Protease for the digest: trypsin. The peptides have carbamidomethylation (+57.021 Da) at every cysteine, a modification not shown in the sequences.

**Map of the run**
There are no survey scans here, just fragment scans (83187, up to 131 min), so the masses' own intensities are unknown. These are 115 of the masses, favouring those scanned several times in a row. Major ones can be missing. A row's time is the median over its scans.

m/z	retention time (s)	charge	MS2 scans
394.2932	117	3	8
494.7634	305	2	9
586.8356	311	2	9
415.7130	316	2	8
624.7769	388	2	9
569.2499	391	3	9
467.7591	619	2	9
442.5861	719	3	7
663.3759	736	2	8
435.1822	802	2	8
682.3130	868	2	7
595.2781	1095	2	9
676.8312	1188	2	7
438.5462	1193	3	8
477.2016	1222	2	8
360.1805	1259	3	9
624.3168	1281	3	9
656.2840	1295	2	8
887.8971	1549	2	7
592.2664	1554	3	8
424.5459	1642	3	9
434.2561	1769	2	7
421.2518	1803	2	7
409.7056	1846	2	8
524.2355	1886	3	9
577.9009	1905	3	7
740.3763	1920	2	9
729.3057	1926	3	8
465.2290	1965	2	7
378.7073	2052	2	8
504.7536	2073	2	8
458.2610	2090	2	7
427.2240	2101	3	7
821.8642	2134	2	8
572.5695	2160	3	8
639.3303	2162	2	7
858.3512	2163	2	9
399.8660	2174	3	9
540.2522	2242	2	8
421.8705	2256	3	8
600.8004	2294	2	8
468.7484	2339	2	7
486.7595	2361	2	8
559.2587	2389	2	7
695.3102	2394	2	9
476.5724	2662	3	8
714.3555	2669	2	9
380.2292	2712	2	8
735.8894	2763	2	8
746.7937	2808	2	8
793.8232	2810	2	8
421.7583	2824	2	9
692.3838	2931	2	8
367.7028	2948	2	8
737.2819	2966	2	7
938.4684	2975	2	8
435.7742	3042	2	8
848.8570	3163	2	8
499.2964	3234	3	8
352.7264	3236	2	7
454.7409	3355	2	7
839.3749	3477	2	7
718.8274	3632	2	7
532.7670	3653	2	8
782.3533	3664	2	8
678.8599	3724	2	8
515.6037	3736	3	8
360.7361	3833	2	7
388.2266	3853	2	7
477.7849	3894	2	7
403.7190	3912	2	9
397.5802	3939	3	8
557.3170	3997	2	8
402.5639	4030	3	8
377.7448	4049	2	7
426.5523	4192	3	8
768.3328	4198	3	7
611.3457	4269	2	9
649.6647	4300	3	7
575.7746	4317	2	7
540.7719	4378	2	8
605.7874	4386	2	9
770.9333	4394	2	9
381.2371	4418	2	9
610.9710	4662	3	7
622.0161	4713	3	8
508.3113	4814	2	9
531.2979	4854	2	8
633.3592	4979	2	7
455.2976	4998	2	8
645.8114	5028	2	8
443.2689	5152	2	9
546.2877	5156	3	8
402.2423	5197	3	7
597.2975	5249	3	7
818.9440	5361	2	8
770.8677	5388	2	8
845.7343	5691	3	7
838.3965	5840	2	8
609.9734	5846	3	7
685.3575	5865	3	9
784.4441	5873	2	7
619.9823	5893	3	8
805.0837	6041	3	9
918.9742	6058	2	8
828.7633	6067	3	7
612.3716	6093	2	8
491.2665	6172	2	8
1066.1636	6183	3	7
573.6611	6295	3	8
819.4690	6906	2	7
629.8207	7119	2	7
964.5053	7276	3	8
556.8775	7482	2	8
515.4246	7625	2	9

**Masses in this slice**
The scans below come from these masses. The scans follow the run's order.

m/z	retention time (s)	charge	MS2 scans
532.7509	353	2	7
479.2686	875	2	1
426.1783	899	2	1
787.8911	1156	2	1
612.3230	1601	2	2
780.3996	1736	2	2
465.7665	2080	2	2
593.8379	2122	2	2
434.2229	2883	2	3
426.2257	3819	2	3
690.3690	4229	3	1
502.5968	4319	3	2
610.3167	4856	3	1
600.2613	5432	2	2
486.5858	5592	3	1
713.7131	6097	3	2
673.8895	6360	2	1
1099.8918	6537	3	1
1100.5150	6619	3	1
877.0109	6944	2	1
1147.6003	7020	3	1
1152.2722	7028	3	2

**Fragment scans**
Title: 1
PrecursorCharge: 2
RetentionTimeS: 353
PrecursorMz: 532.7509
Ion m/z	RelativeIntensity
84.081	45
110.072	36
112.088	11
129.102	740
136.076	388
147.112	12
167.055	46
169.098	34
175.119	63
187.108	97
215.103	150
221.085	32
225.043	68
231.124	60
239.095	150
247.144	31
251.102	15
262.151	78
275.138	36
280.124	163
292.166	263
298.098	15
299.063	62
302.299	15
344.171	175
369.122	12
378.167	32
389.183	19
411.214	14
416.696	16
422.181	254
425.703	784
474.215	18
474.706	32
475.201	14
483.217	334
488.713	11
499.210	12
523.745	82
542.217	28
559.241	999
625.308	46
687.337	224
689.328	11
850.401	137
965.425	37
Peptide candidates:
- VDYKHCSR	0.99
Assignments: 175.119 [y1] | 262.151 [y2] | 422.181 [y3] | 559.241 [y4] | 280.124 [y4++] | 687.337 [y5] | 344.171 [y5++] | 850.401 [y6] | 425.703 [y6++] | 965.425 [y7] | 483.217 [y7++] | 215.103 [b2] | 378.167 [b3] | 542.217 [y4-NH3] | 416.696 [y6-H2O++] | 474.215 [y7-H2O++] | 474.706 [y7-NH3++] | 625.308 [b5-H2O] | 187.108 [a2] | 523.745 [parent-H2O++] | 292.166 [int YK] | 298.098 [int HC] | 84.081 [Imm-K-NH3] | 110.072 [Imm-H] | 112.088 [Imm-R-NH3] | 136.076 [Imm-Y]

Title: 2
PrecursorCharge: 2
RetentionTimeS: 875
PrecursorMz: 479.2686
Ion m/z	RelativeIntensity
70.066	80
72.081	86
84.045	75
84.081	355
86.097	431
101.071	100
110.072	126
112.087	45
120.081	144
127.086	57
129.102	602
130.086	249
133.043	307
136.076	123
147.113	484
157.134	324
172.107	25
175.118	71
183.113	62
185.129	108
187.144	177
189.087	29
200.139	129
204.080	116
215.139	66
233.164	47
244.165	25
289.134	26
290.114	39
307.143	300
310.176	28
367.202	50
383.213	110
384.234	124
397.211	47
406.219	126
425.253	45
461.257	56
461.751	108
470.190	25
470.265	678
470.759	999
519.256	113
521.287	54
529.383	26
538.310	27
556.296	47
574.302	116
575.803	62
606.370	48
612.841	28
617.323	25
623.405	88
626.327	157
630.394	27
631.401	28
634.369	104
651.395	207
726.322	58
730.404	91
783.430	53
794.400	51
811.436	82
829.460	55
Peptide candidates:
- QVRPGLCK	0.99
Assignments: 147.113 [y1] | 307.143 [y2] | 574.302 [y5] | 730.404 [y6] | 829.460 [y7] | 384.234 [b3] | 538.310 [b5] | 651.395 [b6] | 811.436 [b7] | 406.219 [b7++] | 129.102 [y1-H2O] | 130.086 [y1-NH3] | 289.134 [y2-H2O] | 290.114 [y2-NH3] | 521.287 [b5-NH3] | 634.369 [b6-NH3] | 794.400 [b7-NH3] | 397.211 [b7-H2O++] | 101.071 [a1] | 200.139 [a2] | 783.430 [a7] | 470.265 [parent-H2O++] | 470.759 [parent-NH3++] | 70.066 [Imm-P] | 72.081 [Imm-V] | 84.045 [Imm-Q-NH3] | 84.081 [Imm-K-NH3] | 86.097 [Imm-L/I] | 112.087 [Imm-R-NH3] | 133.043 [Imm-C(cam)]

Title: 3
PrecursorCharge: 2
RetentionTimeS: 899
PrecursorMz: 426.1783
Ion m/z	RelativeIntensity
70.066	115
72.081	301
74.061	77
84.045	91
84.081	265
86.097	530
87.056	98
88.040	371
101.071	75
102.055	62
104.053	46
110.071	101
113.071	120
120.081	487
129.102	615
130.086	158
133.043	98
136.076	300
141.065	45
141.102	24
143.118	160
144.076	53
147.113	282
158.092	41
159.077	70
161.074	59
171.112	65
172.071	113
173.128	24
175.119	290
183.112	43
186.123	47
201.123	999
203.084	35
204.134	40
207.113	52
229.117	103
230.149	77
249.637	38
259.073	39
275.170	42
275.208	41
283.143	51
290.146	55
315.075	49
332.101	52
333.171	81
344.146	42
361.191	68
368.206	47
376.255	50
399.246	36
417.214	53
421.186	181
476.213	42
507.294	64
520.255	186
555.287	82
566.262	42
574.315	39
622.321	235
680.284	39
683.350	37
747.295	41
Peptide candidates:
- NGCVMDR	0.98
Assignments: 175.119 [y1] | 290.146 [y2] | 421.186 [y3] | 520.255 [y4] | 680.284 [y5] | 172.071 [b2] | 332.101 [b3] | 158.092 [y1-NH3] | 315.075 [b3-NH3] | 87.056 [a1] | 144.076 [a2] | 72.081 [Imm-V] | 88.040 [Imm-D] | 104.053 [Imm-M] | 133.043 [Imm-C(cam)]

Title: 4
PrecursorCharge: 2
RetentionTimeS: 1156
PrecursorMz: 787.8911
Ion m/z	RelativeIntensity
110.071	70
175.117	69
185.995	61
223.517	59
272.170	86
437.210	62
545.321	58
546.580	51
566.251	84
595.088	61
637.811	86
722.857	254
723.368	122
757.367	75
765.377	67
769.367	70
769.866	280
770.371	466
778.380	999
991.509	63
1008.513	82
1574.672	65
Peptide candidates:
- ELGHEYGTTTGRPR picked at isotope +1	0.90
Assignments: 175.117 [y1] | 272.170 [y2] | 1008.513 [y9] | 637.811 [y11++] | 722.857 [y13++] | 437.210 [b4] | 566.251 [b5] | 778.380 [parent-H2O++] | 110.071 [Imm-H]

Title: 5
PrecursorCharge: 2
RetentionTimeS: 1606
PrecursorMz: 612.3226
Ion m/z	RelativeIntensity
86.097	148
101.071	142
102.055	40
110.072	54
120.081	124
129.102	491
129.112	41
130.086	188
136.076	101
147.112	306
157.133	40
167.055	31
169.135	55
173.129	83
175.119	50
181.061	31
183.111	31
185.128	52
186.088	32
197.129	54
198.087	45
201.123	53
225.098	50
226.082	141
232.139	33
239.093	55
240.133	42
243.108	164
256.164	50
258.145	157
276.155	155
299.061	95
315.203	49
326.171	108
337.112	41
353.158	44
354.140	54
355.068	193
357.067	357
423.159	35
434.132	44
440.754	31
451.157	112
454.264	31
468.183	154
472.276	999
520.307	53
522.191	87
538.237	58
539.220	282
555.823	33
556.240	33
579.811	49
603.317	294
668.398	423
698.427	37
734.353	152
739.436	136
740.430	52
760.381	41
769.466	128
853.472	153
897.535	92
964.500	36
Peptide candidates:
- QNQNAPVPVEK	0.99
Assignments: 147.112 [y1] | 276.155 [y2] | 472.276 [y4] | 668.398 [y6] | 739.436 [y7] | 853.472 [y8] | 243.108 [b2] | 556.240 [b5] | 129.102 [y1-H2O] | 130.086 [y1-NH3] | 258.145 [y2-H2O] | 454.264 [y4-H2O] | 964.500 [y9-NH3] | 225.098 [b2-H2O] | 226.082 [b2-NH3] | 353.158 [b3-H2O] | 354.140 [b3-NH3] | 468.183 [b4-NH3] | 538.237 [b5-H2O] | 539.220 [b5-NH3] | 734.353 [b7-H2O] | 101.071 [a1] | 603.317 [parent-H2O++] | 169.135 [int PV-CO] | 186.088 [int NA] | 197.129 [int PV] | 326.171 [int PVE] | 102.055 [Imm-E]

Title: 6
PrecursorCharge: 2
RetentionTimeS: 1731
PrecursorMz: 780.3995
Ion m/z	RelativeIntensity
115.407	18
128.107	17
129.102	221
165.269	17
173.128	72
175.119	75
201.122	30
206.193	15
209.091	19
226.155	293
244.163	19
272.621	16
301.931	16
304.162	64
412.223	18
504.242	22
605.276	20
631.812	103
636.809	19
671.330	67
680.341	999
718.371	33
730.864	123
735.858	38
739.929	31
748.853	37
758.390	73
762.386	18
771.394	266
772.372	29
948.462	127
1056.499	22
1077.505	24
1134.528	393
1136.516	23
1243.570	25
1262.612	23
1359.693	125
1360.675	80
Peptide candidates:
- VTPKGETELTAEER	0.99
Assignments: 175.119 [y1] | 304.162 [y2] | 504.242 [y4] | 718.371 [y6] | 948.462 [y8] | 1077.505 [y9] | 1134.528 [y10] | 1262.612 [y11] | 631.812 [y11++] | 680.341 [y12++] | 730.864 [y13++] | 201.122 [b2] | 671.330 [y12-H2O++] | 173.128 [a2] | 771.394 [parent-H2O++] | 226.155 [int PK]

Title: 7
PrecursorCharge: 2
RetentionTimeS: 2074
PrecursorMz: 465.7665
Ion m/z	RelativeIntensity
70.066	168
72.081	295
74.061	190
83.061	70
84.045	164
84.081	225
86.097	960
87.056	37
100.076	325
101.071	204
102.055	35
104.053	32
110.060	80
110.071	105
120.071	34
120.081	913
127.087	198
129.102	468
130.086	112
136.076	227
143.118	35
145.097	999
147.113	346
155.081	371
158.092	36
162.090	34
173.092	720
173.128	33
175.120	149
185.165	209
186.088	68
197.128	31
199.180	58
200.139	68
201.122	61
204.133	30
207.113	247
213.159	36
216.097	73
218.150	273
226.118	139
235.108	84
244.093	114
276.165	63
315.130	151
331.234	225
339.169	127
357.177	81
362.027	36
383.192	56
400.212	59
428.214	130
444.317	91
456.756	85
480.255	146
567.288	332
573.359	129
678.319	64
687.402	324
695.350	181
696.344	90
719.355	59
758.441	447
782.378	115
Peptide candidates:
- ATANEILAK	0.99
Assignments: 147.113 [y1] | 218.150 [y2] | 331.234 [y3] | 444.317 [y4] | 573.359 [y5] | 687.402 [y6] | 758.441 [y7] | 173.092 [b2] | 129.102 [y1-H2O] | 130.086 [y1-NH3] | 200.139 [y2-H2O] | 201.122 [y2-NH3] | 155.081 [b2-H2O] | 226.118 [b3-H2O] | 145.097 [a2] | 456.756 [parent-H2O++] | 158.092 [int AN-CO] | 186.088 [int AN] | 216.097 [int NE-CO] | 244.093 [int NE] | 315.130 [int ANE] | 357.177 [int NEI] | 428.214 [int ANEI] | 74.061 [Imm-T] | 84.045 [Imm-E-H2O] | 84.081 [Imm-K-NH3] | 86.097 [Imm-L/I] | 87.056 [Imm-N] | 102.055 [Imm-E]

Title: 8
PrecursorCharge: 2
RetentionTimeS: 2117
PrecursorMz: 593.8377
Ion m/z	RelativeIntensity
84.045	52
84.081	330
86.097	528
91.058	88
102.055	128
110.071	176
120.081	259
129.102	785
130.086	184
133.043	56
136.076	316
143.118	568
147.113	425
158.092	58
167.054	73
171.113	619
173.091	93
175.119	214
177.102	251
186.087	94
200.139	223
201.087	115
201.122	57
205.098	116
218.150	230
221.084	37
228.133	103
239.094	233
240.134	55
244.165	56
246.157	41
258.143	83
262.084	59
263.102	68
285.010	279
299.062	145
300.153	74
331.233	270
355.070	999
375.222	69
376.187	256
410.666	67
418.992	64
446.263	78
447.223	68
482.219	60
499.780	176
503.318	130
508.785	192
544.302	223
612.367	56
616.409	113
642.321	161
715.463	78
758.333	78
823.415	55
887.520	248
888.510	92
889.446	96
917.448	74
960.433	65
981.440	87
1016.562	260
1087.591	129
Peptide candidates:
- VAEGDVIKVEK	0.99
Assignments: 147.113 [y1] | 375.222 [y3] | 503.318 [y4] | 887.520 [y8] | 1016.562 [y9] | 508.785 [y9++] | 1087.591 [y10] | 544.302 [y10++] | 171.113 [b2] | 300.153 [b3] | 129.102 [y1-H2O] | 130.086 [y1-NH3] | 258.143 [y2-H2O] | 499.780 [y9-H2O++] | 143.118 [a2] | 84.045 [Imm-E-H2O] | 84.081 [Imm-K-NH3] | 86.097 [Imm-L/I] | 102.055 [Imm-E]

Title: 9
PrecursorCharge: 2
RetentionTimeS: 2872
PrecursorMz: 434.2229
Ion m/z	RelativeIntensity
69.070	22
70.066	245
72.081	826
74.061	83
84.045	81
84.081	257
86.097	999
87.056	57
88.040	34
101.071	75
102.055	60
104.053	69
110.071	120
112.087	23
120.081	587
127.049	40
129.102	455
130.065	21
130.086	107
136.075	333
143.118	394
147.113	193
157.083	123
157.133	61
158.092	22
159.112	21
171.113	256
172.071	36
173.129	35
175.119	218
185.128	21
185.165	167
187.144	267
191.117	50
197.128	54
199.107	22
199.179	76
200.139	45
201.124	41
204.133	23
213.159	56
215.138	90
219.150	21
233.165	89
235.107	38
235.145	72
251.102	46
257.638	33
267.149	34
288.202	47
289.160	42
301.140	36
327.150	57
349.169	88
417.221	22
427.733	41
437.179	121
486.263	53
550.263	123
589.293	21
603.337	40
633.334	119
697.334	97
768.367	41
Peptide candidates:
- VAFIM[Oxidation]DR	0.98
Assignments: 175.119 [y1] | 437.179 [y3] | 550.263 [y4] | 697.334 [y5] | 349.169 [y5++] | 768.367 [y6] | 171.113 [b2] | 158.092 [y1-NH3] | 486.263 [y4-CH4SO] | 633.334 [y5-CH4SO] | 143.118 [a2] | 72.081 [Imm-V] | 86.097 [Imm-L/I] | 88.040 [Imm-D] | 104.053 [Imm-M] | 112.087 [Imm-R-NH3] | 120.081 [Imm-F]

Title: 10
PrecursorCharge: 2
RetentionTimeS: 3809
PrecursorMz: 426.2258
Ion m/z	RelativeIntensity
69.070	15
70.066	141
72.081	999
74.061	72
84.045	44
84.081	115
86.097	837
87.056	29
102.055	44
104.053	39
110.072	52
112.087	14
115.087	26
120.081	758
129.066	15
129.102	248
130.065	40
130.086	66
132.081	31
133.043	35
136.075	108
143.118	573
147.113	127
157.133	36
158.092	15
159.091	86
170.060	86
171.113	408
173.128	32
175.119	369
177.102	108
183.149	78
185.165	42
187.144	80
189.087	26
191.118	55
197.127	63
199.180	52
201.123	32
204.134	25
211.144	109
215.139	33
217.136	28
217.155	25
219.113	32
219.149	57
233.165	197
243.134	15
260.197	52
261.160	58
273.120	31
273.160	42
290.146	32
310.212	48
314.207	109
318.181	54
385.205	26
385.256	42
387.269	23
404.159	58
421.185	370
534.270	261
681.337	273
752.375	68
Relative to scan 9, this peptide measures about 15.99 Da lighter. Shared peaks include that scan's b2 and y1. Shifted by that mass: that scan's y3 to 421.185, y4 to 534.270, y5 to 681.337, y6 to 752.375.
Peptide candidates:
- VAFIMDR	0.98
Assignments: 175.119 [y1] | 290.146 [y2] | 421.185 [y3] | 534.270 [y4] | 681.337 [y5] | 752.375 [y6] | 171.113 [b2] | 318.181 [b3] | 158.092 [y1-NH3] | 273.120 [y2-NH3] | 404.159 [y3-NH3] | 143.118 [a2] | 191.118 [int AF-CO] | 219.113 [int AF] | 233.165 [int FI-CO] | 261.160 [int FI] | 72.081 [Imm-V] | 86.097 [Imm-L/I] | 104.053 [Imm-M] | 112.087 [Imm-R-NH3] | 120.081 [Imm-F]

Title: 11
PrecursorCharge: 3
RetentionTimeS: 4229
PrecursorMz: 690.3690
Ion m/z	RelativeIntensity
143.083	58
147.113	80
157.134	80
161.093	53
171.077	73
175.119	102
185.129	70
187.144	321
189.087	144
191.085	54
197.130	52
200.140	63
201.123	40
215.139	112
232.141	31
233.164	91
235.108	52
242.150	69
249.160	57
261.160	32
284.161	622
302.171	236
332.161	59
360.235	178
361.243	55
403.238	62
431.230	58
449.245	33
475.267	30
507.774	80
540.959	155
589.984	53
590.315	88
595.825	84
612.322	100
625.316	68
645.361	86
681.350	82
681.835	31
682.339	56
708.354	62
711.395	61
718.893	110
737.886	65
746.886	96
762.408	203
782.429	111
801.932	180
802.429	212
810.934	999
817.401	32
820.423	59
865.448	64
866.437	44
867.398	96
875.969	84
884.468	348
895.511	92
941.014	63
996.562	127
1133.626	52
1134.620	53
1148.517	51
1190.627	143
Peptide candidates:
- STIFPSFVGHTIAVHDGRK	0.99
Assignments: 147.113 [y1] | 360.235 [y3] | 475.267 [y4] | 612.322 [y5] | 711.395 [y6] | 782.429 [y7] | 895.511 [y8] | 996.562 [y9] | 1133.626 [y10] | 1190.627 [y11] | 595.825 [y11++] | 645.361 [y12++] | 718.893 [y13++] | 762.408 [y14++] | 810.934 [y15++] | 884.468 [y16++] | 589.984 [y16+++] | 941.014 [y17++] | 189.087 [b2] | 302.171 [b3] | 449.245 [b4] | 801.932 [y15-H2O++] | 802.429 [y15-NH3++] | 875.969 [y16-NH3++] | 171.077 [b2-H2O] | 284.161 [b3-H2O] | 431.230 [b4-H2O] | 161.093 [a2] | 157.134 [int IA-CO] | 185.129 [int IA] | 187.144 [int TI-CO] | 197.130 [int TI-H2O] | 215.139 [int TI] | 233.164 [int IF-CO] | 235.108 [int SF] | 261.160 [int IF] | 332.161 [int FPS] | 625.316 [int PSFVGH] | 590.315 [y16+++ isotope] | 1134.620 [y10 isotope]

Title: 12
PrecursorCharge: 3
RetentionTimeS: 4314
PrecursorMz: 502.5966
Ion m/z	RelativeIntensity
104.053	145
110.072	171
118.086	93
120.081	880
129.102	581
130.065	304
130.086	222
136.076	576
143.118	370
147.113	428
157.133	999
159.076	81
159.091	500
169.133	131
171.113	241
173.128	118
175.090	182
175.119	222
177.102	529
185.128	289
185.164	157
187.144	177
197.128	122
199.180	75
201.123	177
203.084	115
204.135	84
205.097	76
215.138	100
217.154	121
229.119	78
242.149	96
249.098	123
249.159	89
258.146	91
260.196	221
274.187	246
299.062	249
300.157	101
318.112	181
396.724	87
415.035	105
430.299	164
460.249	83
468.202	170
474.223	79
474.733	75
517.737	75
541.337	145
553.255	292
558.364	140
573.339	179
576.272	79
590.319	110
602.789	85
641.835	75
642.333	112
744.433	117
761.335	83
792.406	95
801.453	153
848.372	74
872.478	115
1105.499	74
Peptide candidates: unidentified

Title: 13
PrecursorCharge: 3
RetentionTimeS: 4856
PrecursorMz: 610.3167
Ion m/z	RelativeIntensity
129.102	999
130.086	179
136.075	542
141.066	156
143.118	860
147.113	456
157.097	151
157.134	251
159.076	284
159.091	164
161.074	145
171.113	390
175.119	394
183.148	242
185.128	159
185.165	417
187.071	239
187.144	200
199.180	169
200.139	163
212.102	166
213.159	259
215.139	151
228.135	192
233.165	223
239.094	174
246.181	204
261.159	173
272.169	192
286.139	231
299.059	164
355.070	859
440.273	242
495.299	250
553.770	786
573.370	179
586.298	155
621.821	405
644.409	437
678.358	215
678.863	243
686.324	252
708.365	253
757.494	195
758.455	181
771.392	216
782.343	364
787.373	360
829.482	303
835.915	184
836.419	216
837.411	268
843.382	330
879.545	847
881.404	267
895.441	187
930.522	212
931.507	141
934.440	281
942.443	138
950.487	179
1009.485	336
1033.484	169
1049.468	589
Peptide candidates:
- GVEDAIAAANPDWSVRR picked at isotope +2	0.80
Assignments: 175.119 [y1] | 586.298 [y10++] | 621.821 [y11++] | 678.358 [y12++] | 771.392 [y14++] | 835.915 [y15++] | 157.097 [b2] | 286.139 [b3] | 1009.485 [b11] | 129.102 [a2] | 159.091 [Imm-W] | 678.863 [y12++ isotope] | 836.419 [y15++ isotope]

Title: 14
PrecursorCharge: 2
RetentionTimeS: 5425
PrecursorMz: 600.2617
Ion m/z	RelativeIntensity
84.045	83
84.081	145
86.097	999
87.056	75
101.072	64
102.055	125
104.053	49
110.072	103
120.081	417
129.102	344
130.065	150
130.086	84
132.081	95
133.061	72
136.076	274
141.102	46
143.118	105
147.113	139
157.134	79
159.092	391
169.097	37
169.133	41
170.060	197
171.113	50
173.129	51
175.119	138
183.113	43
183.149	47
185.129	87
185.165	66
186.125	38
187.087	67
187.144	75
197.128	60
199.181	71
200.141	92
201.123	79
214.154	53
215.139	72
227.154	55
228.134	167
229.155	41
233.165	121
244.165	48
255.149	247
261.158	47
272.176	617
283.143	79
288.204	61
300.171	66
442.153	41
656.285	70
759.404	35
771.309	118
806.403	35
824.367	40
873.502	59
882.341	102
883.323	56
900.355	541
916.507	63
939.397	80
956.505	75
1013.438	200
Peptide candidates:
- WIEDTIAENS with a sodium ion in place of a proton (+21.982 Da); the site is not settled	0.90
Assignments: 442.153 [y4] | 656.285 [y6] | 771.309 [y7] | 900.355 [y8] | 1013.438 [y9] | 300.171 [b2] | 882.341 [y8-H2O] | 883.323 [y8-NH3] | 272.176 [a2] | 84.045 [Imm-E-H2O] | 86.097 [Imm-L/I] | 87.056 [Imm-N] | 102.055 [Imm-E] | 159.092 [Imm-W]

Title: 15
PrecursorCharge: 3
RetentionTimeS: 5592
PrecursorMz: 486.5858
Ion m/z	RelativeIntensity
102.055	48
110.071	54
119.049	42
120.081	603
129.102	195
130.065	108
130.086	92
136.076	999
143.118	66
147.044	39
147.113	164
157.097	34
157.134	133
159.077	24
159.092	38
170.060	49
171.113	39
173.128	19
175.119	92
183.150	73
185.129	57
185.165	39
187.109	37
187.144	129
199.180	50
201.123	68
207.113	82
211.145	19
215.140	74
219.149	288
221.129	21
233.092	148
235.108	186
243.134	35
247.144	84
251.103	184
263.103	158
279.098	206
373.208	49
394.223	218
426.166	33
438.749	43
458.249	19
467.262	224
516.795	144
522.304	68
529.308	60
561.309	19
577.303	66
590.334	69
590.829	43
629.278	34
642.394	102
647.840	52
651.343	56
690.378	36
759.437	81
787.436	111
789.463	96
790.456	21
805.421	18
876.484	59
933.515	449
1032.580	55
Peptide candidates:
- YDFVGSFLRPEK	0.99
Assignments: 147.113 [y1] | 373.208 [y3] | 187.109 [y3++] | 529.308 [y4] | 642.394 [y5] | 789.463 [y6] | 876.484 [y7] | 438.749 [y7++] | 933.515 [y8] | 467.262 [y8++] | 1032.580 [y9] | 516.795 [y9++] | 590.334 [y10++] | 647.840 [y11++] | 279.098 [b2] | 426.166 [b3] | 129.102 [y1-H2O] | 130.086 [y1-NH3] | 458.249 [y8-H2O++] | 251.103 [a2] | 157.097 [int VG] | 207.113 [int SF-CO] | 219.149 [int FV-CO] | 235.108 [int SF] | 247.144 [int FV] | 263.103 [int DF] | 102.055 [Imm-E] | 120.081 [Imm-F] | 136.076 [Imm-Y]

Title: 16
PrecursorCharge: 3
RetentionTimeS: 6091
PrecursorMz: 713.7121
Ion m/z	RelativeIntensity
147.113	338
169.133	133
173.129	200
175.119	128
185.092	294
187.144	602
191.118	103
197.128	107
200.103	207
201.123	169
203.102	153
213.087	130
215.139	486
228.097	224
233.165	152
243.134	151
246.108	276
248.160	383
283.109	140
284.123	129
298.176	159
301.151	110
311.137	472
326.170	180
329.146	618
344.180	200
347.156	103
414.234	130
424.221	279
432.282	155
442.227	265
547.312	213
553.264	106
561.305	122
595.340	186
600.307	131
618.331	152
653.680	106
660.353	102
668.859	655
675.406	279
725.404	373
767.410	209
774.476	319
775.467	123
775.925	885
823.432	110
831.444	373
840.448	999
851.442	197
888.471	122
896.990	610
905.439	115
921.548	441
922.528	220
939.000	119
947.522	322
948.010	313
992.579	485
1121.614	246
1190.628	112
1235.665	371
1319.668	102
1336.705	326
Peptide candidates:
- SGTTLETLTNEAFVKDALTK	0.99
Assignments: 147.113 [y1] | 248.160 [y2] | 432.282 [y4] | 547.312 [y5] | 675.406 [y6] | 774.476 [y7] | 921.548 [y8] | 992.579 [y9] | 1121.614 [y10] | 1235.665 [y11] | 618.331 [y11++] | 1336.705 [y12] | 668.859 [y12++] | 725.404 [y13++] | 775.925 [y14++] | 840.448 [y15++] | 896.990 [y16++] | 947.522 [y17++] | 246.108 [b3] | 347.156 [b4] | 1319.668 [y12-NH3] | 660.353 [y12-NH3++] | 767.410 [y14-NH3++] | 831.444 [y15-H2O++] | 888.471 [y16-NH3++] | 939.000 [y17-NH3++] | 228.097 [b3-H2O] | 329.146 [b4-H2O] | 442.227 [b5-H2O] | 185.092 [int TT-H2O] | 187.144 [int TL-CO] | 197.128 [int TL-H2O] | 203.102 [int TT] | 215.139 [int TL] | 243.134 [int LE] | 326.170 [int TLE-H2O] | 344.180 [int TLE] | 414.234 [int VKDA]

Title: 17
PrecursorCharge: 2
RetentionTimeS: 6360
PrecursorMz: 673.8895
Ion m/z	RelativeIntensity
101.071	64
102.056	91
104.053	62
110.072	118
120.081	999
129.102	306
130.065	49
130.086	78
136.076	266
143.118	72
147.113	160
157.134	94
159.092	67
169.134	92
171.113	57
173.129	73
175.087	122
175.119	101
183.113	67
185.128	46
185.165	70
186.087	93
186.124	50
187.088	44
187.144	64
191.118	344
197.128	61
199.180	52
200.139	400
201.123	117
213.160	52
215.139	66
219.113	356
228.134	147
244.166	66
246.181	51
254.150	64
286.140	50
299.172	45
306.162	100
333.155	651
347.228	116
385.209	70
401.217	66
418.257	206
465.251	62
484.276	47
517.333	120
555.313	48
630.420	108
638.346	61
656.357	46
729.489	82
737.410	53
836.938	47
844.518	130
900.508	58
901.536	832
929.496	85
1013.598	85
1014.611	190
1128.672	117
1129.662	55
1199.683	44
Peptide candidates:
- FANIGDVIVATVK	0.99
Assignments: 147.113 [y1] | 246.181 [y2] | 347.228 [y3] | 517.333 [y5] | 630.420 [y6] | 729.489 [y7] | 844.518 [y8] | 901.536 [y9] | 1014.611 [y10] | 1128.672 [y11] | 1199.683 [y12] | 219.113 [b2] | 333.155 [b3] | 929.496 [b9] | 129.102 [y1-H2O] | 130.086 [y1-NH3] | 191.118 [a2] | 143.118 [int IG-CO] | 171.113 [int IG] | 173.129 [int TV-CO] | 183.113 [int TV-H2O] | 185.165 [int VI-CO] | 186.087 [int AN] | 200.139 [int NI-CO] | 201.123 [int TV] | 213.160 [int VI] | 228.134 [int NI] | 286.140 [int IGD] | 299.172 [int ANI] | 385.209 [int IGDV] | 120.081 [Imm-F]

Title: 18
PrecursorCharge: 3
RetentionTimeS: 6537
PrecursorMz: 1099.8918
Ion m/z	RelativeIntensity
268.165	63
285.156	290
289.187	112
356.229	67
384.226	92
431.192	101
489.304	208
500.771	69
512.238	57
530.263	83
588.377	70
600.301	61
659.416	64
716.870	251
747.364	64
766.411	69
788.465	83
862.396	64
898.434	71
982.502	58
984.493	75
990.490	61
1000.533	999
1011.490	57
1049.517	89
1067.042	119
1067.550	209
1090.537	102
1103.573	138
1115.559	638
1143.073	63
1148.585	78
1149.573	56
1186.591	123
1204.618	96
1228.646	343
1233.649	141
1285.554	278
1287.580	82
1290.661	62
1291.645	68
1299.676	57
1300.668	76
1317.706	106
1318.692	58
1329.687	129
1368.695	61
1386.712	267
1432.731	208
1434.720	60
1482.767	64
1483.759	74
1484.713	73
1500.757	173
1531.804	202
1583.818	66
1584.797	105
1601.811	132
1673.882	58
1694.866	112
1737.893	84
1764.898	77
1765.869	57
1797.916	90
Peptide candidates:
- VGQVTDFDKLTLDVYTNGTLDPDEAVSLAAK picked at isotope +2	0.98
Assignments: 289.187 [y3] | 489.304 [y5] | 588.377 [y6] | 659.416 [y7] | 1000.533 [y10] | 500.771 [y10++] | 1115.559 [y11] | 1228.646 [y12] | 1329.687 [y13] | 1386.712 [y14] | 1500.757 [y15] | 1601.811 [y16] | 285.156 [b3] | 384.226 [b4] | 600.301 [b6] | 747.364 [b7] | 862.396 [b8] | 990.490 [b9] | 1103.573 [b10] | 1204.618 [b11] | 1317.706 [b12] | 1432.731 [b13] | 716.870 [b13++] | 1531.804 [b14] | 766.411 [b14++] | 1694.866 [b15] | 1148.585 [b21++] | 1368.695 [y14-H2O] | 1300.668 [b12-NH3] | 356.229 [a4] | 512.238 [int PDEAV]

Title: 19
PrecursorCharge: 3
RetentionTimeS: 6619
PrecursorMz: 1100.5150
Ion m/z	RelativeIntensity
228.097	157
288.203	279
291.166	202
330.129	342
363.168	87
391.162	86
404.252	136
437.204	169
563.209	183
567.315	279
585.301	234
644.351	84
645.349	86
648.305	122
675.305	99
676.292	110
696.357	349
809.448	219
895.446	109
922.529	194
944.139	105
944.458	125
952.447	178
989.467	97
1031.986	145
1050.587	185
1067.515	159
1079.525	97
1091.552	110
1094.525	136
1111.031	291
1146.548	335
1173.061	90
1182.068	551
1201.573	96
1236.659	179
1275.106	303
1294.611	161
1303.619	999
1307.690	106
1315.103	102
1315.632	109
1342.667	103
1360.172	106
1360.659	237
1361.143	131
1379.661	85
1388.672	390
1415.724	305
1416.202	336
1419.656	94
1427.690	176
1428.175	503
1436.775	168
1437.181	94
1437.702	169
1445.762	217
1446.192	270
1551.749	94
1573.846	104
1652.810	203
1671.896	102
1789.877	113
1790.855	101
Peptide candidates:
- ASSYNGLGWAASASGEHTDEAWQLIEYLGSK picked at isotope +1	0.70
- ASSYN[Deamidated]GLGWAASASGEHTDEAWQLIEYLGSK	0.30
Assignments (best match): 291.166 [y3] | 404.252 [y4] | 567.315 [y5] | 696.357 [y6] | 809.448 [y7] | 922.529 [y8] | 1050.587 [y9] | 1236.659 [y10] | 1307.690 [y11] | 1652.810 [y14] | 1789.877 [y15] | 895.446 [y15++] | 1031.986 [y18++] | 1067.515 [y19++] | 1111.031 [y20++] | 1146.548 [y21++] | 1182.068 [y22++] | 1275.106 [y23++] | 1303.619 [y24++] | 1360.172 [y25++] | 1388.672 [y26++] | 645.349 [y11-H2O++] | 1173.061 [y22-H2O++] | 1294.611 [y24-H2O++] | 1379.661 [y26-H2O++] | 1437.181 [y27-NH3++] | 228.097 [b3-H2O] | 391.162 [b4-H2O] | 563.209 [b6-NH3] | 675.305 [b7-H2O] | 676.292 [b7-NH3] | 1094.525 [parent-NH3+++]

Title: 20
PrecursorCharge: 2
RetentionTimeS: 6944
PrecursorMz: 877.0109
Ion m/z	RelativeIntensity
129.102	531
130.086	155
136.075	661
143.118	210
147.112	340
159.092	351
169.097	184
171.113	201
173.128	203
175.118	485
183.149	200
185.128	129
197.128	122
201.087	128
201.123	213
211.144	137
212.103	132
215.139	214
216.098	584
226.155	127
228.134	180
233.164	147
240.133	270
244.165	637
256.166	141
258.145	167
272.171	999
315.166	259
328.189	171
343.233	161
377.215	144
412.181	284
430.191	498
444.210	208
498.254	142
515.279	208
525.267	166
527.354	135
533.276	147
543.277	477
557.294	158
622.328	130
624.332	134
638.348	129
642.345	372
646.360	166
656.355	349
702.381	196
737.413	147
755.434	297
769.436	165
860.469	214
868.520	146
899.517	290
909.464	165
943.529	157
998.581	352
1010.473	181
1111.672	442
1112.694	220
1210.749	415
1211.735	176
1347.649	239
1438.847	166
Peptide candidates:
- SGAVDIVIVDSVAALVPK	0.99
Assignments: 147.112 [y1] | 244.165 [y2] | 343.233 [y3] | 527.354 [y5] | 899.517 [y9] | 998.581 [y10] | 1111.672 [y11] | 1210.749 [y12] | 1438.847 [y14] | 216.098 [b3] | 315.166 [b4] | 430.191 [b5] | 543.277 [b6] | 642.345 [b7] | 755.434 [b8] | 129.102 [y1-H2O] | 130.086 [y1-NH3] | 226.155 [y2-H2O] | 412.181 [b5-H2O] | 525.267 [b6-H2O] | 624.332 [b7-H2O] | 737.413 [b8-H2O] | 515.279 [a6] | 228.134 [int GAV] | 240.133 [int SVA-H2O] | 256.166 [int AAL] | 258.145 [int SVA]

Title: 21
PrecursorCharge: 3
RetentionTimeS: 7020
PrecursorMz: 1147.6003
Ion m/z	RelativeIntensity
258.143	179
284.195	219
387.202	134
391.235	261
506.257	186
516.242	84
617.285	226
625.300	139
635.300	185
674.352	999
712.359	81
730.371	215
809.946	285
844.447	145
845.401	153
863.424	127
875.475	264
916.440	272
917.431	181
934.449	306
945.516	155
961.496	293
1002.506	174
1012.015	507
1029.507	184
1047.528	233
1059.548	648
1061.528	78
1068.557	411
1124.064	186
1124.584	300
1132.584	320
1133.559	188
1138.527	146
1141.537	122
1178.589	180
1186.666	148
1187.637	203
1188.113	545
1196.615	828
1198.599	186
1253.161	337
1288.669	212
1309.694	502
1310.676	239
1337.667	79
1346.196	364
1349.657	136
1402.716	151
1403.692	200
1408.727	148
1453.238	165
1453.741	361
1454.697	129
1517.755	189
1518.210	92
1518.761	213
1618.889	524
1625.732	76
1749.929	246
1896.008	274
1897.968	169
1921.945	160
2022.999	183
Peptide candidates:
- GLSFETLDAIQKLTGDMPLVLHGGTGIPADMIK picked at isotope +2	0.95
Assignments: 391.235 [y3] | 506.257 [y4] | 674.352 [y6] | 844.447 [y8] | 945.516 [y9] | 1002.506 [y10] | 1059.548 [y11] | 1196.615 [y12] | 1309.694 [y13] | 1408.727 [y14] | 1618.889 [y16] | 809.946 [y16++] | 1749.929 [y17] | 875.475 [y17++] | 1921.945 [y19] | 961.496 [y19++] | 2022.999 [y20] | 1012.015 [y20++] | 1068.557 [y21++] | 1132.584 [y22++] | 1253.161 [y24++] | 1288.669 [y25++] | 1346.196 [y26++] | 258.143 [b3] | 635.300 [b6] | 863.424 [b8] | 934.449 [b9] | 1047.528 [b10] | 1178.589 [y12-H2O] | 1187.637 [y23-H2O++] | 1188.113 [y23-NH3++] | 1337.667 [y26-NH3++] | 387.202 [b4-H2O] | 516.242 [b5-H2O] | 617.285 [b6-H2O] | 730.371 [b7-H2O] | 845.401 [b8-H2O] | 916.440 [b9-H2O] | 1029.507 [b10-H2O]

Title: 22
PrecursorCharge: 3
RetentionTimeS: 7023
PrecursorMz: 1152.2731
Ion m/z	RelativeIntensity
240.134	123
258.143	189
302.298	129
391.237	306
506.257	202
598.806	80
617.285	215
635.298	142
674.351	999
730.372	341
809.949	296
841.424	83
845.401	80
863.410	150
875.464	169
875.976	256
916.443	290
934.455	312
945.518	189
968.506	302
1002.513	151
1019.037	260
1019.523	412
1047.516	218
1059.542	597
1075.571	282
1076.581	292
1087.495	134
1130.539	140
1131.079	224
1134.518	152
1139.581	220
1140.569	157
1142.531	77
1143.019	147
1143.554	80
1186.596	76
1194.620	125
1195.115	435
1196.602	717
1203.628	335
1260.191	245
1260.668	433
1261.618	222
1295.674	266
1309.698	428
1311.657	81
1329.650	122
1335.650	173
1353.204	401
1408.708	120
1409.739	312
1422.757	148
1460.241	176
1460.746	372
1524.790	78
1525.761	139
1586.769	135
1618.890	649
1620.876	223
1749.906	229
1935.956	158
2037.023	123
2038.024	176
Peptide candidates:
- GLSFETLDAIQKLTGDM[Oxidation]PLVLHGGTGIPADMIK	0.90
Assignments: 391.237 [y3] | 506.257 [y4] | 674.351 [y6] | 945.518 [y9] | 1002.513 [y10] | 1059.542 [y11] | 1196.602 [y12] | 598.806 [y12++] | 1309.698 [y13] | 1618.890 [y16] | 809.949 [y16++] | 1525.761 [y29++] | 258.143 [b3] | 635.298 [b6] | 863.410 [b8] | 934.455 [b9] | 1047.516 [b10] | 240.134 [b3-H2O] | 617.285 [b6-H2O] | 730.372 [b7-H2O] | 845.401 [b8-H2O] | 916.443 [b9-H2O]

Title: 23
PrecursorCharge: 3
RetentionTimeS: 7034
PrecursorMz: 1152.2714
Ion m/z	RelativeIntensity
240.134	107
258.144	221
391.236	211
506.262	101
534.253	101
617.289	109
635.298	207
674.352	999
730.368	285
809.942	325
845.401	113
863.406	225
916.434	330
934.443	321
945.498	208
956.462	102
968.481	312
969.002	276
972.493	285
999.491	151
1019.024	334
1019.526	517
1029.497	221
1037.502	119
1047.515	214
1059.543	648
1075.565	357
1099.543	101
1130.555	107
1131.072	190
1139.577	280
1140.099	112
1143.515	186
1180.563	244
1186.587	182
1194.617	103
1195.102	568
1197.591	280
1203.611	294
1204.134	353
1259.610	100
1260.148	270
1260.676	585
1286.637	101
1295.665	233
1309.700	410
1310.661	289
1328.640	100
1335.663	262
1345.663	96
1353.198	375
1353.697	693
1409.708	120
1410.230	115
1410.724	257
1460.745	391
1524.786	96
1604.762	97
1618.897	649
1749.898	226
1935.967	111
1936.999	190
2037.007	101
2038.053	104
The same precursor as scan 22 and at about the same time. The peaks in common include scan 22's y3, y4, y6, y9, y11, y13, y16 and y16++.
Peptide candidates:
- GLSFETLDAIQKLTGDM[Oxidation]PLVLHGGTGIPADMIK	0.90
Assignments: 391.236 [y3] | 506.262 [y4] | 674.352 [y6] | 945.498 [y9] | 1059.543 [y11] | 1309.700 [y13] | 1618.897 [y16] | 809.942 [y16++] | 1410.724 [y27++] | 258.144 [b3] | 534.253 [b5] | 635.298 [b6] | 863.406 [b8] | 934.443 [b9] | 1047.515 [b10] | 1345.663 [y26-NH3++] | 240.134 [b3-H2O] | 617.289 [b6-H2O] | 730.368 [b7-H2O] | 845.401 [b8-H2O] | 916.434 [b9-H2O] | 1286.637 [b12-NH3]

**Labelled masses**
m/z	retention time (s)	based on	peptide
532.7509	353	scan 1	VDYKHCSR
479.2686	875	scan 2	QVRPGLCK
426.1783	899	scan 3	NGCVMDR
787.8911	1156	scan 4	ELGHEYGTTTGRPR picked at isotope +1
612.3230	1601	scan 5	QNQNAPVPVEK
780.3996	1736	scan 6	VTPKGETELTAEER
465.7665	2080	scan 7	ATANEILAK
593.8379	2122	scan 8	VAEGDVIKVEK
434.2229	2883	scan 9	VAFIM[Oxidation]DR
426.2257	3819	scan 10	VAFIMDR
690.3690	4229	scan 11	STIFPSFVGHTIAVHDGRK
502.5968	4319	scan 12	unknown
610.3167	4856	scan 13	GVEDAIAAANPDWSVRR picked at isotope +2 (uncertain)
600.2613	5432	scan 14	WIEDTIAENS and a sodium ion in place of a proton (+21.982 Da), position not fixed by the fragments
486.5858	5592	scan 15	YDFVGSFLRPEK
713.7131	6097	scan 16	SGTTLETLTNEAFVKDALTK
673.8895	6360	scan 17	FANIGDVIVATVK
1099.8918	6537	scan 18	VGQVTDFDKLTLDVYTNGTLDPDEAVSLAAK picked at isotope +2
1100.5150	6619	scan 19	ASSYNGLGWAASASGEHTDEAWQLIEYLGSK picked at isotope +1 (uncertain)
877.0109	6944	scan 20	SGAVDIVIVDSVAALVPK
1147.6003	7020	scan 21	GLSFETLDAIQKLTGDMPLVLHGGTGIPADMIK picked at isotope +2
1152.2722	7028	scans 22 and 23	GLSFETLDAIQKLTGDM[Oxidation]PLVLHGGTGIPADMIK